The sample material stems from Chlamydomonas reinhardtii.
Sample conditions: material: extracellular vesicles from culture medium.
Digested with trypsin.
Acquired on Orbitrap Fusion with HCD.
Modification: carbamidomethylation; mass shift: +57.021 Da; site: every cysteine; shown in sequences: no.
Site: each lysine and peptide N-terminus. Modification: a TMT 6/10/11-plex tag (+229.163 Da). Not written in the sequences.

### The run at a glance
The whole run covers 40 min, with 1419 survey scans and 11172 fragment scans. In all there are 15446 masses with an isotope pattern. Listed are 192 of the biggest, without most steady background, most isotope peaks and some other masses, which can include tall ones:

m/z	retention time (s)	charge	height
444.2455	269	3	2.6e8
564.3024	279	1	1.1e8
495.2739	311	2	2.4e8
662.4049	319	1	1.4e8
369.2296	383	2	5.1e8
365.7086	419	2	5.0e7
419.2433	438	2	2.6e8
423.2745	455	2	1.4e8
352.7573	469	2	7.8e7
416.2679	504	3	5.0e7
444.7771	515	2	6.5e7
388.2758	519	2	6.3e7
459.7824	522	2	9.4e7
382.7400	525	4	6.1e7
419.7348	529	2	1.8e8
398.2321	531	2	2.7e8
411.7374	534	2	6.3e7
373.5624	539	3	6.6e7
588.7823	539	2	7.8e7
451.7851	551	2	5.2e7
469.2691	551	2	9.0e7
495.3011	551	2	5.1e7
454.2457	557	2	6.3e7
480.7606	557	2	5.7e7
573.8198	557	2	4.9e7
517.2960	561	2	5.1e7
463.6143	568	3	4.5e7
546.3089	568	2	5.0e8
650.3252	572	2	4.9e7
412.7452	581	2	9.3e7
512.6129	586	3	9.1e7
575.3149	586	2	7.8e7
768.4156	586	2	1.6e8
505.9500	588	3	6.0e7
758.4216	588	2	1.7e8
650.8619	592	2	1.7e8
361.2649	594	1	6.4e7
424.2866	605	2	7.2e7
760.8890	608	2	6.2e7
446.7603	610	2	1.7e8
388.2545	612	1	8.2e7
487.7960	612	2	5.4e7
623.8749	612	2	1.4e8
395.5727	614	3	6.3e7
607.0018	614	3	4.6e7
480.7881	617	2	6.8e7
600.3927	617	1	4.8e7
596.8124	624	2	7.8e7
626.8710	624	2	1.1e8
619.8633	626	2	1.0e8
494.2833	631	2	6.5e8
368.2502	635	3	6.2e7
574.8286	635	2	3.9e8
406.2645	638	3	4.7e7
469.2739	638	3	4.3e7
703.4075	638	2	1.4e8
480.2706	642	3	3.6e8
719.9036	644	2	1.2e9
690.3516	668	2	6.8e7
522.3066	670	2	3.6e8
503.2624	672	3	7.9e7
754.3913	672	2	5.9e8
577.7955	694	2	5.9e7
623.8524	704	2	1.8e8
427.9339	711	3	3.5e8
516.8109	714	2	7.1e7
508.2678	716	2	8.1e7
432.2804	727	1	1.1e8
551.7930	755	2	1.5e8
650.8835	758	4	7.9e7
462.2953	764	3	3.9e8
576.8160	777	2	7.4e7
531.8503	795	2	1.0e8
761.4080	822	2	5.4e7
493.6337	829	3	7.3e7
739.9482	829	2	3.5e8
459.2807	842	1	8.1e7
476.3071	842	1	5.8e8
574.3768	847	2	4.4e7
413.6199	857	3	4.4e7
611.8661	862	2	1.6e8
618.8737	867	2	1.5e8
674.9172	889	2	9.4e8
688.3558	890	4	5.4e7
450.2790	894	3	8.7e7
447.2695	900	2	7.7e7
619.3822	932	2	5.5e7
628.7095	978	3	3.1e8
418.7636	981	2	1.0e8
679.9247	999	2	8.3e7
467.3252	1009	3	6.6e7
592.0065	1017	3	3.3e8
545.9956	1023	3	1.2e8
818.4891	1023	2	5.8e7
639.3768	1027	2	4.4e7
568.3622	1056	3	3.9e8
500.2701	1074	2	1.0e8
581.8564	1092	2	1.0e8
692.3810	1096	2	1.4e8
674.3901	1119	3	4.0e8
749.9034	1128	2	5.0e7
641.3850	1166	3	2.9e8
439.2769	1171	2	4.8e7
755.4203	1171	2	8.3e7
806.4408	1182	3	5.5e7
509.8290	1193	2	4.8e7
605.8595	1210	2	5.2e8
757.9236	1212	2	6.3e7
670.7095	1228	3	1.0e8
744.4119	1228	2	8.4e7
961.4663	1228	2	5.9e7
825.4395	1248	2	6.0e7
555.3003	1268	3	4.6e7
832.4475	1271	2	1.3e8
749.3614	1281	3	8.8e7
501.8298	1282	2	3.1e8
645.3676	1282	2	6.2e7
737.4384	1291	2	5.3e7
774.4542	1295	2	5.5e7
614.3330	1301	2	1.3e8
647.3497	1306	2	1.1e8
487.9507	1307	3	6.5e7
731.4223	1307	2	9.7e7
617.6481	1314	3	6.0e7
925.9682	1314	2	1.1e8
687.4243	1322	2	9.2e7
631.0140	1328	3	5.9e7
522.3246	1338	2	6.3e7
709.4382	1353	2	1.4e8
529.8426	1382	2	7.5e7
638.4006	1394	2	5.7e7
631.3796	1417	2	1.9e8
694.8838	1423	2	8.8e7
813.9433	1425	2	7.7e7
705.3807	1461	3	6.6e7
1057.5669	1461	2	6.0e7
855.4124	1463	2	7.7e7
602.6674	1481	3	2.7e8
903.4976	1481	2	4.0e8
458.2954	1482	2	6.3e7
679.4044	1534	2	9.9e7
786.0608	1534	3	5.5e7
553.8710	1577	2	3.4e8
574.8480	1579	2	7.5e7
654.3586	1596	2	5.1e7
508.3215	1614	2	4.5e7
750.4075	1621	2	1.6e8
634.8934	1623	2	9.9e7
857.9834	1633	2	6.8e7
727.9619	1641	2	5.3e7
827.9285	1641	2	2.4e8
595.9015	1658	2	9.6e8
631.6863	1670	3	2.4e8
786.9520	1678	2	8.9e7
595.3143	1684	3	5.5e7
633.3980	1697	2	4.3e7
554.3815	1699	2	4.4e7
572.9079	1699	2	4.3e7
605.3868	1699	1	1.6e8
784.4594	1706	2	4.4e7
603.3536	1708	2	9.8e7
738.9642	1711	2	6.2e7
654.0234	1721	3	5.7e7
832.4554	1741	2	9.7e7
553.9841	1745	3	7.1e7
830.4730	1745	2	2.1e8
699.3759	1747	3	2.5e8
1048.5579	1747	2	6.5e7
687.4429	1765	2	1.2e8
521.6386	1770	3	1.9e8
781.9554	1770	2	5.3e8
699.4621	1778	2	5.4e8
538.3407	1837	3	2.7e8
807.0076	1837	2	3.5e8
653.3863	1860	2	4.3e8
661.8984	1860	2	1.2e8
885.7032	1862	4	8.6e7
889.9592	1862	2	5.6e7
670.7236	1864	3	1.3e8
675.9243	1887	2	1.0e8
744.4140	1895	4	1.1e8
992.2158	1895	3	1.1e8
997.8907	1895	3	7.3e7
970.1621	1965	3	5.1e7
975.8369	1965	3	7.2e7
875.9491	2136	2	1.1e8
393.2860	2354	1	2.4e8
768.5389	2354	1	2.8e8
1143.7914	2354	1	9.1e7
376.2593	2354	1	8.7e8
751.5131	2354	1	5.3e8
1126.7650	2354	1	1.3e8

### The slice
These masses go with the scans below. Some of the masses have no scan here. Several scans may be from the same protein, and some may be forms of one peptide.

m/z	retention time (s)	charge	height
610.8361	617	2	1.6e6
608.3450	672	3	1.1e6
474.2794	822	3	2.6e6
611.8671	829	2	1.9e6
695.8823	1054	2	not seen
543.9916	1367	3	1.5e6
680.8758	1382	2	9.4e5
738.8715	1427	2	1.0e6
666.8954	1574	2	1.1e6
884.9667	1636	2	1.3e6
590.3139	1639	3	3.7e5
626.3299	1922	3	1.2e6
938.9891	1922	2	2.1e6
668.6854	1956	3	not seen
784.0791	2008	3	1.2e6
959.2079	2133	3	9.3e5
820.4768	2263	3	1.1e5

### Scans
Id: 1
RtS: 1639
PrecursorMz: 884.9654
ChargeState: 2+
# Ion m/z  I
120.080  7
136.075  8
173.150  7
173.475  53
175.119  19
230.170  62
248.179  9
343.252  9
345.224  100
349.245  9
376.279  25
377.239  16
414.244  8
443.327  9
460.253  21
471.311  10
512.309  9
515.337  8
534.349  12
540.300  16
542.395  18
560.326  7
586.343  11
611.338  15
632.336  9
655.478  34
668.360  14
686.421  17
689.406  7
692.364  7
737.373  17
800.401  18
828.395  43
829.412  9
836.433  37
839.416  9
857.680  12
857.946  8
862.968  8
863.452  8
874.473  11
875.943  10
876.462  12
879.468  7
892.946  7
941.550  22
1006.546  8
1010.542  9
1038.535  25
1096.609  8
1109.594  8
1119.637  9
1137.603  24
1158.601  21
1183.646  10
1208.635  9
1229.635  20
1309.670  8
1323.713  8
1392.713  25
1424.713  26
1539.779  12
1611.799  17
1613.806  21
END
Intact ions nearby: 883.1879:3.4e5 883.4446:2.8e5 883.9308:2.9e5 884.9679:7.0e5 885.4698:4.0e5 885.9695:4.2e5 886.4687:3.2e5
Matched peaks:
ion	m/z
y1	175.119
y3	345.224
y4	460.253
y6	632.336
y9	941.550
y11	1158.601
y12	1229.635
y13	1392.713
b1	377.239
b2	540.300
b3	611.338
b4	668.360
b5	828.395
b7	1038.535
b8	1137.603
b9	1208.635
b10	1309.670
b11	1424.713
a1	349.245
a2	512.309
a5	800.401
precursor-NH3²⁺	876.462
immonium F	120.080
immonium Y	136.075
tag ion	230.170
Rank 1: FYAGCPLVATN(deam)GLR [0.99]

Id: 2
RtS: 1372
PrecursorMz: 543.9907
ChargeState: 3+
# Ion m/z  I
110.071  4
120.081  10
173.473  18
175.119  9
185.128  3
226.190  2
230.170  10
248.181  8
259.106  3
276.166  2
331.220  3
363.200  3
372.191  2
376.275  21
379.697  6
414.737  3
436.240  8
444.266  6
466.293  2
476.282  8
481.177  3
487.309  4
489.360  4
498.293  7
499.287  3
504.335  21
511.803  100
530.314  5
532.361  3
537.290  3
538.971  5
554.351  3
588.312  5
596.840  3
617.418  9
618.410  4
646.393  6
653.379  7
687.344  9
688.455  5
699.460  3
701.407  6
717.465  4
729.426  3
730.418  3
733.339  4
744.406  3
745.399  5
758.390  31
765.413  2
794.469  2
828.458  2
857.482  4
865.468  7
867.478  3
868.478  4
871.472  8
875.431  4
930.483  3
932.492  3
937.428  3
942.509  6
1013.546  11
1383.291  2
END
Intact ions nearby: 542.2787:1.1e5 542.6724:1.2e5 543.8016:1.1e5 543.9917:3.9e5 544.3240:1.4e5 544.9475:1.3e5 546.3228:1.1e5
Matched peaks:
ion	m/z
y1	376.275
y2	504.335
y3	617.418
y4	688.455
b4	687.344
b5	758.390
b6	871.472
b7	942.509
b8	1013.546
y2-NH3	487.309
a3	530.314
tag ion	230.170
Rank 1: QEAEALAAIQK [0.95]

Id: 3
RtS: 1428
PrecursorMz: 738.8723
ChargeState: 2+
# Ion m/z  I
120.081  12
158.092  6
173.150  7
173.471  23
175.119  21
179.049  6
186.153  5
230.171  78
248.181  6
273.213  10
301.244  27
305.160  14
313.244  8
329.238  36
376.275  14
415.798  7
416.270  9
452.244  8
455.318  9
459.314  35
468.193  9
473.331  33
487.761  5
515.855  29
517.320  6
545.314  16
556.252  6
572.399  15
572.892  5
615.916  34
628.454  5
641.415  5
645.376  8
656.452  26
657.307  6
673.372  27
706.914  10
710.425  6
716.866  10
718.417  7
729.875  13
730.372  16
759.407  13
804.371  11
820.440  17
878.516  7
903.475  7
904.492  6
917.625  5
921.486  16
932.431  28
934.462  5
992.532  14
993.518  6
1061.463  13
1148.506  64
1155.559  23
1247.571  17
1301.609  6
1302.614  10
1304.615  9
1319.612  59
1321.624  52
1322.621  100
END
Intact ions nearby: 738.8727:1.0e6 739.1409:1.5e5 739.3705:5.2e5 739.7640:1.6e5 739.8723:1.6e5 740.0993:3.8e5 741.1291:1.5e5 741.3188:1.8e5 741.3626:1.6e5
Matched peaks:
ion	m/z
y1	175.119
y4	556.252
y5	657.307
y6	804.371
y7	932.431
y8	1061.463
y9	1148.506
b1	329.238
b2	416.270
b3	545.314
b4	673.372
b5	820.440
b6	921.486
b7	992.532
b8	1155.559
b9	1302.614
y1-NH3	158.092
y2-NH3	305.160
y3-NH3	468.193
b6-H2O	903.475
a1	301.244
a3	517.320
a4	645.376
precursor-H2O²⁺	729.875
immonium F	120.081
tag ion	230.171
precursor-H2O²⁺+i	730.372
Rank 1: VSEQFTAM(diox)FR [0.90]

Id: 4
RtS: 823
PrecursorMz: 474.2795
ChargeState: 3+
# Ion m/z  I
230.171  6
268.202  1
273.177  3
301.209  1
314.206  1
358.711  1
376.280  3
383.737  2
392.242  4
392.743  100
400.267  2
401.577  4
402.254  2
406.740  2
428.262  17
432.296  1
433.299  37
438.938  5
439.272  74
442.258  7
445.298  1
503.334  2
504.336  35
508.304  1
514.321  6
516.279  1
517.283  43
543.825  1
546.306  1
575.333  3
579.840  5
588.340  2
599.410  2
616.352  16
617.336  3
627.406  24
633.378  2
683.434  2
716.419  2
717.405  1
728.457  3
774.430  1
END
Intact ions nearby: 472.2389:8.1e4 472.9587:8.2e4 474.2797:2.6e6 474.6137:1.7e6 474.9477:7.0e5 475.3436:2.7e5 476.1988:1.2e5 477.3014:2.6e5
Matched peaks: nothing assigned
Rank 1: none found

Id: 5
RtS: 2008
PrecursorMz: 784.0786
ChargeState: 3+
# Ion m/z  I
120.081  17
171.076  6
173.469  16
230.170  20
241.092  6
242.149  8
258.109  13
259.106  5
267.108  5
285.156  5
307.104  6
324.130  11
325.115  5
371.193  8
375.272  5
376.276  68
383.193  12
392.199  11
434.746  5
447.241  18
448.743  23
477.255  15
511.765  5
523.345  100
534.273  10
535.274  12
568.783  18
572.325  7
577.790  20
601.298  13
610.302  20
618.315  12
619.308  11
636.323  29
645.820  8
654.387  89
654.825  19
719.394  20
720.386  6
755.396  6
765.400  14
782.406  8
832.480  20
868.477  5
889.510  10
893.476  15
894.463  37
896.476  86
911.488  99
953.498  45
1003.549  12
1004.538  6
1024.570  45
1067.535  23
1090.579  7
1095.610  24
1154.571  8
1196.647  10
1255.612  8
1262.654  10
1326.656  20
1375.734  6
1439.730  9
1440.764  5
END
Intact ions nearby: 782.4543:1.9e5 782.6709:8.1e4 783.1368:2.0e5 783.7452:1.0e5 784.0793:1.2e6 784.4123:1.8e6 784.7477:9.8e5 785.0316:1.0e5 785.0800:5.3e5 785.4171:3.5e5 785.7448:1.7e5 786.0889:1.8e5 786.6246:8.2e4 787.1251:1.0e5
Matched peaks:
ion	m/z
y1	376.276
y2	523.345
y3	654.387
y5	911.488
y6	1024.570
y7	1095.610
y8	1196.647
b3	535.274
b4	636.323
b6	896.476
b7	953.498
b8	1067.535
b9	1154.571
b10	1255.612
b11	1326.656
b12	1439.730
y5-H2O	893.476
y5-NH3	894.463
y5-H2O²⁺	447.241
b4-CH4SO	572.325
b4-H2O	618.315
b5-CH4SO	719.394
b6-CH4SO	832.480
b9-CH4SO	1090.579
b11-CH4SO	1262.654
b12-CH4SO	1375.734
a6	868.477
internal GNS-H2O	241.092
internal IQ	242.149
internal QE	258.109
internal GNS	259.106
internal IGN	285.156
internal IQE	371.193
immonium F	120.081
tag ion	230.170
Rank 1: M(ox)SATFIGNSTAIQEMFK [0.99]

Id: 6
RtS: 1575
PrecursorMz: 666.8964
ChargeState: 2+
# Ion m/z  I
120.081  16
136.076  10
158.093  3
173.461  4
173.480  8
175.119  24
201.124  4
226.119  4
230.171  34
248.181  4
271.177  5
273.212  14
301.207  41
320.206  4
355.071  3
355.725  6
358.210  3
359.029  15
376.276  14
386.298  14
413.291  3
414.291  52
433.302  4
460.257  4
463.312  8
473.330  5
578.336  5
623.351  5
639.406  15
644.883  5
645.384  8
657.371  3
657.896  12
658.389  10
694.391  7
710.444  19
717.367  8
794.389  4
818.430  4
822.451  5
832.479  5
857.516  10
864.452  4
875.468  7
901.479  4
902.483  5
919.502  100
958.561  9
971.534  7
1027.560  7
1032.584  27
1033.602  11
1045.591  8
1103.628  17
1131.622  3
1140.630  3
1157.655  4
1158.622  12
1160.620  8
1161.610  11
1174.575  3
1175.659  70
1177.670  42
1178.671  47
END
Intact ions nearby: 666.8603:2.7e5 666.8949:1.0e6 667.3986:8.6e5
Matched peaks:
ion	m/z
y1	175.119
y5	623.351
y6	694.391
y7	822.451
y8	919.502
y8²⁺	460.257
y9	1032.584
b1	301.207
b2	414.291
b4	639.406
b5	710.444
b6	857.516
b7	958.561
b8	1045.591
y1-NH3	158.093
y2-NH3	271.177
y3-NH3	358.210
y8-H2O	901.479
y8-NH3	902.483
a1	273.212
a2	386.298
precursor-H2O²⁺	657.896
precursor-NH3²⁺	658.389
internal SL	201.124
internal PQ	226.119
immonium F	120.081
tag ion	230.171
Rank 1: ALPQAFTSLR [0.99]

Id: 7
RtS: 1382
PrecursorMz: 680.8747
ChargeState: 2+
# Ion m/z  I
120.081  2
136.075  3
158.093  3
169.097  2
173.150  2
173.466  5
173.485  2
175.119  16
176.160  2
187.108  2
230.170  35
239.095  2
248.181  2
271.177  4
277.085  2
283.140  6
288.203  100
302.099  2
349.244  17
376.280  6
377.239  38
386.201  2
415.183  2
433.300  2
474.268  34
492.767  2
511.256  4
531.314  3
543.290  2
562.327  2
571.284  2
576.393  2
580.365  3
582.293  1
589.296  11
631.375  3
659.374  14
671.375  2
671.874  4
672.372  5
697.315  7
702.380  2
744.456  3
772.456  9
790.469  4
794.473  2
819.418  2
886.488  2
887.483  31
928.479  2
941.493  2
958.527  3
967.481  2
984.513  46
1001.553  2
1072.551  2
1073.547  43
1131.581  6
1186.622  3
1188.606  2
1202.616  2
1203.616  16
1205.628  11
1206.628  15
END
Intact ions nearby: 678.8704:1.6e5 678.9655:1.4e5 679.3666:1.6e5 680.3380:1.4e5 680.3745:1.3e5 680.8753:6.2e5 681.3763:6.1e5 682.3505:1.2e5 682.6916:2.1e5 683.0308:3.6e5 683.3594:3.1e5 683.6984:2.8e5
Matched peaks:
ion	m/z
y1	175.119
y2	288.203
y4	474.268
y5	589.296
y6	702.380
y9	984.513
b1	377.239
b3	531.314
b4	659.374
b5	772.456
b6	887.483
b7	958.527
b8	1073.547
b9	1186.622
y1-NH3	158.093
y2-NH3	271.177
y3-NH3	386.201
y5-H2O	571.284
y9-NH3	967.481
b7-NH3	941.493
a1	349.244
a4	631.375
precursor-H2O²⁺	671.874
internal PGQ	283.140
internal N(deam)AD	302.099
internal LN(deam)AD	415.183
internal PGQLN(deam)A	582.293
immonium F	120.081
tag ion	230.170
precursor-H2O²⁺+i	672.372
Rank 1: FPGQLN(deam)ADLR [0.99]

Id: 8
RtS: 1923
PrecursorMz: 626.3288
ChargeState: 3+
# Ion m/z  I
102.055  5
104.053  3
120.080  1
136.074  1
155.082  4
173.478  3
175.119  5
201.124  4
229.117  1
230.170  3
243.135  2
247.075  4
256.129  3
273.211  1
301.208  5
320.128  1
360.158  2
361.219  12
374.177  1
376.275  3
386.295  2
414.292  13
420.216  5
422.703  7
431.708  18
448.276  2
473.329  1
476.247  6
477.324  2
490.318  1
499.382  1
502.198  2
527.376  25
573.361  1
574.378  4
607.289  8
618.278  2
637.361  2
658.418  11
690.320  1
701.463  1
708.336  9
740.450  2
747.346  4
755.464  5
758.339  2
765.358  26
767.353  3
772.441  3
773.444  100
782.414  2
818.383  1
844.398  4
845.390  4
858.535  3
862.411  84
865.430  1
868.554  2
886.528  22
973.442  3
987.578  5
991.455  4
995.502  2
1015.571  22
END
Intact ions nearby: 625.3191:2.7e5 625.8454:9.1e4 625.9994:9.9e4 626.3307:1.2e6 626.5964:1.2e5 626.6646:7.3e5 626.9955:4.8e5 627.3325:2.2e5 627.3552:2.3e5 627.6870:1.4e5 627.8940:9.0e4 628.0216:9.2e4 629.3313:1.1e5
Matched peaks:
ion	m/z
y1	175.119
y3	361.219
y4	476.247
y5	607.289
y6	708.336
y7	765.358
y8	862.411
y8²⁺	431.708
y9	991.455
b1	301.208
b2	414.292
b3	527.376
b4	658.418
b5	773.444
b6	886.528
b7	1015.571
y6-H2O	690.320
y7-H2O	747.346
y7-H2O²⁺	374.177
y8-H2O	844.398
y8-NH3	845.390
y8-H2O²⁺	422.703
y9-H2O	973.442
a1	273.211
a2	386.295
a3	499.382
a6	858.535
a7	987.578
internal PG	155.082
internal DL-CO	201.124
internal DL	229.117
internal LE	243.135
internal MD	247.075
internal PGT	256.129
internal LMD	360.158
internal PGTMD	502.198
immonium E	102.055
immonium M	104.053
tag ion	230.170
Rank 1: AILMDLEPGTMDSVR [0.99]

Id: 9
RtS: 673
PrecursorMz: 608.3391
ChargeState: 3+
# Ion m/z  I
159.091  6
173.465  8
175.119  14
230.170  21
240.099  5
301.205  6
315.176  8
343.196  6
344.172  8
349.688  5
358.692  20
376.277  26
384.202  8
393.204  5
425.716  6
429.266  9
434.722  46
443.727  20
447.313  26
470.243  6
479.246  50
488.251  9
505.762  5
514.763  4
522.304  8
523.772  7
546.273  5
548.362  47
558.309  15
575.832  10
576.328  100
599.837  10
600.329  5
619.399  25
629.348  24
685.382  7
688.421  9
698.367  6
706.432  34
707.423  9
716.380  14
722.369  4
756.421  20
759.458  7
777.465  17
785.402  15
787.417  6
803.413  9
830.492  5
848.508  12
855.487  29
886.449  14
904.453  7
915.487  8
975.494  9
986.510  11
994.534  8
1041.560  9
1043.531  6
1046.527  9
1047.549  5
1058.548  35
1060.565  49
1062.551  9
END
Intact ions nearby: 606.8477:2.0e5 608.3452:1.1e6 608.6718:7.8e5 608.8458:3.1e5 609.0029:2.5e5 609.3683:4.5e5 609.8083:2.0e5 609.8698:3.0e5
Matched peaks:
ion	m/z
y1	376.277
y2	447.313
y3	548.362
y4	619.399
y5	706.432
y6	777.465
y7	848.508
b3	429.266
b4	558.309
b5	629.348
b6	716.380
b7	803.413
b8	904.453
b9	975.494
b10	1046.527
y5-H2O	688.421
y6-H2O	759.458
y7-H2O	830.492
b6-H2O	698.367
b7-H2O	785.402
b8-H2O	886.449
tag ion	230.170
Rank 1: GAAEASSTAAASATAK [0.90]

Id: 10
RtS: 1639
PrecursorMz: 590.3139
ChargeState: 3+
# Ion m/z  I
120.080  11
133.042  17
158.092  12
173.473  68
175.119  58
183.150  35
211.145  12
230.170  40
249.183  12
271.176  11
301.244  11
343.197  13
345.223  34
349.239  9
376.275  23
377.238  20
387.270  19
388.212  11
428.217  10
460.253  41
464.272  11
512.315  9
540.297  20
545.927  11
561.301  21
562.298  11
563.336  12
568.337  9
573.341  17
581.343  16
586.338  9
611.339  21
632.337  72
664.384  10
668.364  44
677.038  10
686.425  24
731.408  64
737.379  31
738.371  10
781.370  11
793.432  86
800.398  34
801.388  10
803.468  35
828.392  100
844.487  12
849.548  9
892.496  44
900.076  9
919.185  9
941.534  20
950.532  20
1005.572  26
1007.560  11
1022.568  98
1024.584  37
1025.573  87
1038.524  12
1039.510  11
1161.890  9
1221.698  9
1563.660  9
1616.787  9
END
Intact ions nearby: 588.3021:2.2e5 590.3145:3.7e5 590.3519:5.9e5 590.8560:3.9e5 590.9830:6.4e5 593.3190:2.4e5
Same neutral mass as scan 1, in a different charge state and at about the same time. Recurring here: scan 1's b4, b5, b7, y1, y3, y4, y6 and y9.
Matched peaks:
ion	m/z
y1	175.119
y3	345.223
y4	460.253
y5	561.301
y6	632.337
y7	731.408
y8	844.487
y9	941.534
b1	377.238
b2	540.297
b3	611.339
b4	668.364
b5	828.392
b7	1038.524
y1-NH3	158.092
y2-NH3	271.176
a1	349.239
a2	512.315
a5	800.398
immonium F	120.080
immonium C(cam)	133.042
tag ion	230.170
Rank 1: FYAGCPLVATN(deam)GLR [0.99]

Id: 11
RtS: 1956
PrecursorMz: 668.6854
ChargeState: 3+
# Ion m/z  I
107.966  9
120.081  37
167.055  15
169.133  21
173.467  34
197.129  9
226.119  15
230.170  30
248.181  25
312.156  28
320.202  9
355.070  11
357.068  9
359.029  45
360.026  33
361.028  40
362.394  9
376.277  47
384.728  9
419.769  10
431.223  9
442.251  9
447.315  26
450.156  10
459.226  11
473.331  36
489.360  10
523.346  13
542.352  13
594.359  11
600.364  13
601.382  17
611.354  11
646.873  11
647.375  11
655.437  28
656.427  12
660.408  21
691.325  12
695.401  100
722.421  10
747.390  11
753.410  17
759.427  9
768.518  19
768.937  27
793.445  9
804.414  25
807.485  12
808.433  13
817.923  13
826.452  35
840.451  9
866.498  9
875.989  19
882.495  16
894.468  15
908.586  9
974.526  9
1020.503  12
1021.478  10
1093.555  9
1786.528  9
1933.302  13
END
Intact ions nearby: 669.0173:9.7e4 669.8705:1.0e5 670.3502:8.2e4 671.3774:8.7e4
Matched peaks:
ion	m/z
y1	376.277
y2	447.315
y3	594.359
b4	691.325
b5	804.414
b7-H2O	1020.503
b7-NH3	1021.478
immonium F	120.081
tag ion	230.170
Rank 1: M(ox)QEGIFSLMQM(ox)AK [0.85]

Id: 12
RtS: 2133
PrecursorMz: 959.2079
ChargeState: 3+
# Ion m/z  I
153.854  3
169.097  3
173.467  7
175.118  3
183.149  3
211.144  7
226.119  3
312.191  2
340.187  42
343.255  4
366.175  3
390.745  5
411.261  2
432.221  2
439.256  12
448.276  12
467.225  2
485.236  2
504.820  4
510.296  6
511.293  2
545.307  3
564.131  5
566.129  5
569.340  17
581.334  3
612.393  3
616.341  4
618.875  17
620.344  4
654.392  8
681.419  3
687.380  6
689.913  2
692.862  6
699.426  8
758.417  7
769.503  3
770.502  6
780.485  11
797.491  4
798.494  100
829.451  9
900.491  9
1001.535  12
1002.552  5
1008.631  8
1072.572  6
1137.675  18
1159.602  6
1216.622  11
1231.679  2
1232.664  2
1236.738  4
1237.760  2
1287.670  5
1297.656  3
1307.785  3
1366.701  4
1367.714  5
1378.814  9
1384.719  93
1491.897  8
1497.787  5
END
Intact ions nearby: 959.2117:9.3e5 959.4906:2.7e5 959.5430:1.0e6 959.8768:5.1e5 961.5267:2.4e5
Matched peaks:
ion	m/z
y1	175.118
y3	432.221
y4	545.307
y5	616.341
y6	687.380
y7	758.417
y8	829.451
y9	900.491
y10	1001.535
y11	1072.572
y12	1159.602
y13	1216.622
y14	1287.670
y15	1384.719
y15²⁺	692.862
y16	1497.787
b1	343.255
b4	612.393
b5	699.426
b6	798.494
b8	1008.631
b9	1137.675
b10	1236.738
b11	1307.785
b12	1378.814
b13	1491.897
y15-H2O	1366.701
b5-H2O	681.419
b6-H2O	780.485
a6	770.502
internal PA	169.097
internal PL-CO	183.149
internal PL	211.144
internal PAG	226.119
internal PLE	340.187
internal VPLE	439.256
internal PAGSAT	485.236
internal PLEVA	510.296
internal PLEVAA	581.334
y15-H2O+i	1367.714
Rank 1: LPTASVPLEVAALPAGSATAAAAALQER [0.99]

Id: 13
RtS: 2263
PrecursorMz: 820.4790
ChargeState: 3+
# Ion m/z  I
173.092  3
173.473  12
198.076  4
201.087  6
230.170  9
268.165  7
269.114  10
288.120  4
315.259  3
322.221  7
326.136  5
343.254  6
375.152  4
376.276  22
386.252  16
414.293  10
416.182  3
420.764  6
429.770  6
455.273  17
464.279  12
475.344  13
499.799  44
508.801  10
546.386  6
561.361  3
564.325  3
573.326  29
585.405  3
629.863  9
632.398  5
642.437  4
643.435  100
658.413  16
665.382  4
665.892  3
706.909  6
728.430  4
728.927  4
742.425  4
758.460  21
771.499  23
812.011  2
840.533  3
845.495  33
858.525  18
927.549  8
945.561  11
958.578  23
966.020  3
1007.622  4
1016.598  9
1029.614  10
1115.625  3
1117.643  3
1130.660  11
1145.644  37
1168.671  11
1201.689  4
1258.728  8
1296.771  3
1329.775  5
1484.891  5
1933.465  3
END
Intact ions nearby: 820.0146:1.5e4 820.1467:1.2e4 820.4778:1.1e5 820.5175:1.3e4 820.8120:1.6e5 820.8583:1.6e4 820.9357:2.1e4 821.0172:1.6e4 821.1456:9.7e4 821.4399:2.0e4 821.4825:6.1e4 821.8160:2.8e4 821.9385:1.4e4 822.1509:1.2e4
Matched peaks:
ion	m/z
y1	376.276
y2	475.344
y3	546.386
y4	643.435
y4²⁺	322.221
y5	758.460
y6	845.495
y7	958.578
y8	1029.614
y9	1130.660
y10	1201.689
b1	343.254
b2	414.293
b4	658.413
b5	771.499
b6	858.525
b7	945.561
b8	1016.598
b9	1145.644
b10	1258.728
b11	1329.775
y11-H2O	1296.771
b7-H2O	927.549
a1	315.259
a9	1117.643
internal AT	173.092
internal AE	201.087
internal PAV	268.165
internal SAE	288.120
internal SSAE	375.152
tag ion	230.170
Rank 1: IAPFLSSAELATALSDPAVK [0.99]

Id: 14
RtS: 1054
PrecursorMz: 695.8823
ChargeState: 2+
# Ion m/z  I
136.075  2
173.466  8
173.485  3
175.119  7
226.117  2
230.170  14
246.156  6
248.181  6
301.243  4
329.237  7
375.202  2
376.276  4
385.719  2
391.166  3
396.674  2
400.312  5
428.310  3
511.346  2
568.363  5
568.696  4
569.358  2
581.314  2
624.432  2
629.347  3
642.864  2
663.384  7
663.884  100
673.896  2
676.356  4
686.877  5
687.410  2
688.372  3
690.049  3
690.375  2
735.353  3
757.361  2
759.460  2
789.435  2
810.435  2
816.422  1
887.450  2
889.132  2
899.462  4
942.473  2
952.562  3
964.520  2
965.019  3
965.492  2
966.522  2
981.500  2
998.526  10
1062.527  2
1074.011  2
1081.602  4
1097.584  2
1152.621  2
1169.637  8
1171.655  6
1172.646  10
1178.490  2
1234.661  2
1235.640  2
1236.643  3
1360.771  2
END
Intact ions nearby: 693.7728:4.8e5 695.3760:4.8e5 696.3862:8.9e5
Matched peaks:
ion	m/z
y1	175.119
y2	246.156
y3	375.202
y7	816.422
y9	1062.527
b1	329.237
b2	428.310
b5	759.460
y8-CH4SO	899.462
y9-CH4SO	998.526
b3-CH4SO	511.346
b4-CH4SO	624.432
b7-CH4SO	952.562
b8-CH4SO	1081.602
a1	301.243
a2	400.312
precursor-CH4SO²⁺	663.884
precursor-H2O²⁺	686.877
tag ion	230.170
Rank 1: VVM(ox)LAQEEAR [0.90]

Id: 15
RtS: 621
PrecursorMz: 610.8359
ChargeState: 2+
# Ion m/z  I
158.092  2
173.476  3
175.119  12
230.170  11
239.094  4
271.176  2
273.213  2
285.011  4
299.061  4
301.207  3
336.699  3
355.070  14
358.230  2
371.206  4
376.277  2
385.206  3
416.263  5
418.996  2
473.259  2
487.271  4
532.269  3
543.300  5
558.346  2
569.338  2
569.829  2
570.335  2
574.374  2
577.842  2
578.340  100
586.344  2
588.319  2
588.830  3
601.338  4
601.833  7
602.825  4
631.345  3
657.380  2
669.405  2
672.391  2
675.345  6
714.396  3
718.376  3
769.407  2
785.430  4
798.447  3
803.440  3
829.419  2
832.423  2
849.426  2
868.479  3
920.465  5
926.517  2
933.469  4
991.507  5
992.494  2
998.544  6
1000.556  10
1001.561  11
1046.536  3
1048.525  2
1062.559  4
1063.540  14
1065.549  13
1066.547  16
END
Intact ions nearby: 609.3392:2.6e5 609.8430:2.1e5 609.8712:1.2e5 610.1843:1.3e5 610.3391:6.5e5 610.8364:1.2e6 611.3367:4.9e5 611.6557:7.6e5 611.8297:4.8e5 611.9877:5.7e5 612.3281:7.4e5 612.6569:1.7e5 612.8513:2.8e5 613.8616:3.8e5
Matched peaks:
ion	m/z
y1	175.119
y7	849.426
y8	920.465
b1	301.207
b4	631.345
b5	718.376
b6	832.423
b7	933.469
y1-NH3	158.092
y2-NH3	271.176
a1	273.213
precursor-H2O²⁺	601.833
tag ion	230.170
Rank 1: AACVSNTIR [0.90]

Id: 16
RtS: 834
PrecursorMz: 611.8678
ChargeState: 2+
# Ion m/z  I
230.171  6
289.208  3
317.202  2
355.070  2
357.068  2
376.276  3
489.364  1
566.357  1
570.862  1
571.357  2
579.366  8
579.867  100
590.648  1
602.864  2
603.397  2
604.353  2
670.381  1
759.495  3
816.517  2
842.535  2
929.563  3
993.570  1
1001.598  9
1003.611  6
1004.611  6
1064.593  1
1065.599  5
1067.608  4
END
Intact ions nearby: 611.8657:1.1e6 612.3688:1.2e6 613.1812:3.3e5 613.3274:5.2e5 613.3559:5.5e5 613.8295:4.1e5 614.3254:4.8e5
Matched peaks:
ion	m/z
y1	376.276
y2	489.364
y3	603.397
y5	759.495
b1	317.202
y6-CH4SO	842.535
a1	289.208
precursor-CH4SO²⁺	579.867
precursor-H2O²⁺	602.864
tag ion	230.171
Rank 1: SM(ox)GVNLK [0.90]

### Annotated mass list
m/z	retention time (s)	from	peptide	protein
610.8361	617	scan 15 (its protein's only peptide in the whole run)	AACVSNTIR	Elongin-C (A8JCS9) (rests on one peptide)
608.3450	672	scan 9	GAAEASSTAAASATAK	Protein kinase domain-containing protein (A0A2K3CRL8)
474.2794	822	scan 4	no label	-
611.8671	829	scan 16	SM(ox)GVNLK	Clp R domain-containing protein (A0A2K3CMT5)
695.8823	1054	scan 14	VVM(ox)LAQEEAR	Clp R domain-containing protein (A0A2K3CMT5)
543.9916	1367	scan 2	QEAEALAAIQK	ERD4-related membrane protein (A0A2K3DGI6)
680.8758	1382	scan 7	FPGQLN(deam)ADLR	TUBB1
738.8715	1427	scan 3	VSEQFTAM(diox)FR	TUBB1
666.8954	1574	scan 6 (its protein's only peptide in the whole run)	ALPQAFTSLR	CHLREDRAFT_111274 (rests on one peptide)
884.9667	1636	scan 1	FYAGCPLVATN(deam)GLR	Protein kinase domain-containing protein (A0A2K3CRL8)
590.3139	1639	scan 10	FYAGCPLVATN(deam)GLR	Protein kinase domain-containing protein (A0A2K3CRL8)
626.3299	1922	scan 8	AILMDLEPGTMDSVR	TUBB1
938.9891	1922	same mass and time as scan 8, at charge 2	AILMDLEPGTMDSVR	TUBB1
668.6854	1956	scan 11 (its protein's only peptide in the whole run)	M(ox)QEGIFSLMQM(ox)AK	CoA carboxyltransferase N-terminal domain-containing protein (A0A2K3D1L8) (rests on one peptide)
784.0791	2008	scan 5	M(ox)SATFIGNSTAIQEMFK	TUBB1
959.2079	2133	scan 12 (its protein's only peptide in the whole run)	LPTASVPLEVAALPAGSATAAAAALQER	C2 domain-containing protein (A0A2K3DRB3) (rests on one peptide)
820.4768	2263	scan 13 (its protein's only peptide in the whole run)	IAPFLSSAELATALSDPAVK	Nucleotide-diphospho-sugar transferase domain-containing protein (A8IUY7) (rests on one peptide)

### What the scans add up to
- Scans 1, 9 and 10: 2 peptides of Protein kinase domain-containing protein (CHLRE_17g739250v5, A0A2K3CRL8). These scans cover residues 13-28 and 184-197 of its 742 residues.
- Scans 3, 5, 7 and 8: 4 peptides of Tubulin beta-1/beta-2 chain (TUBB1, P04690). These scans cover residues 63-77, 242-251, 363-379 and 381-390 of its 443 residues.
- Scans 14 and 16: 2 peptides of Clp R domain-containing protein (CHLRE_43g760497v5, A0A2K3CMT5). These scans cover residues 85-94 and 124-130 of its 271 residues.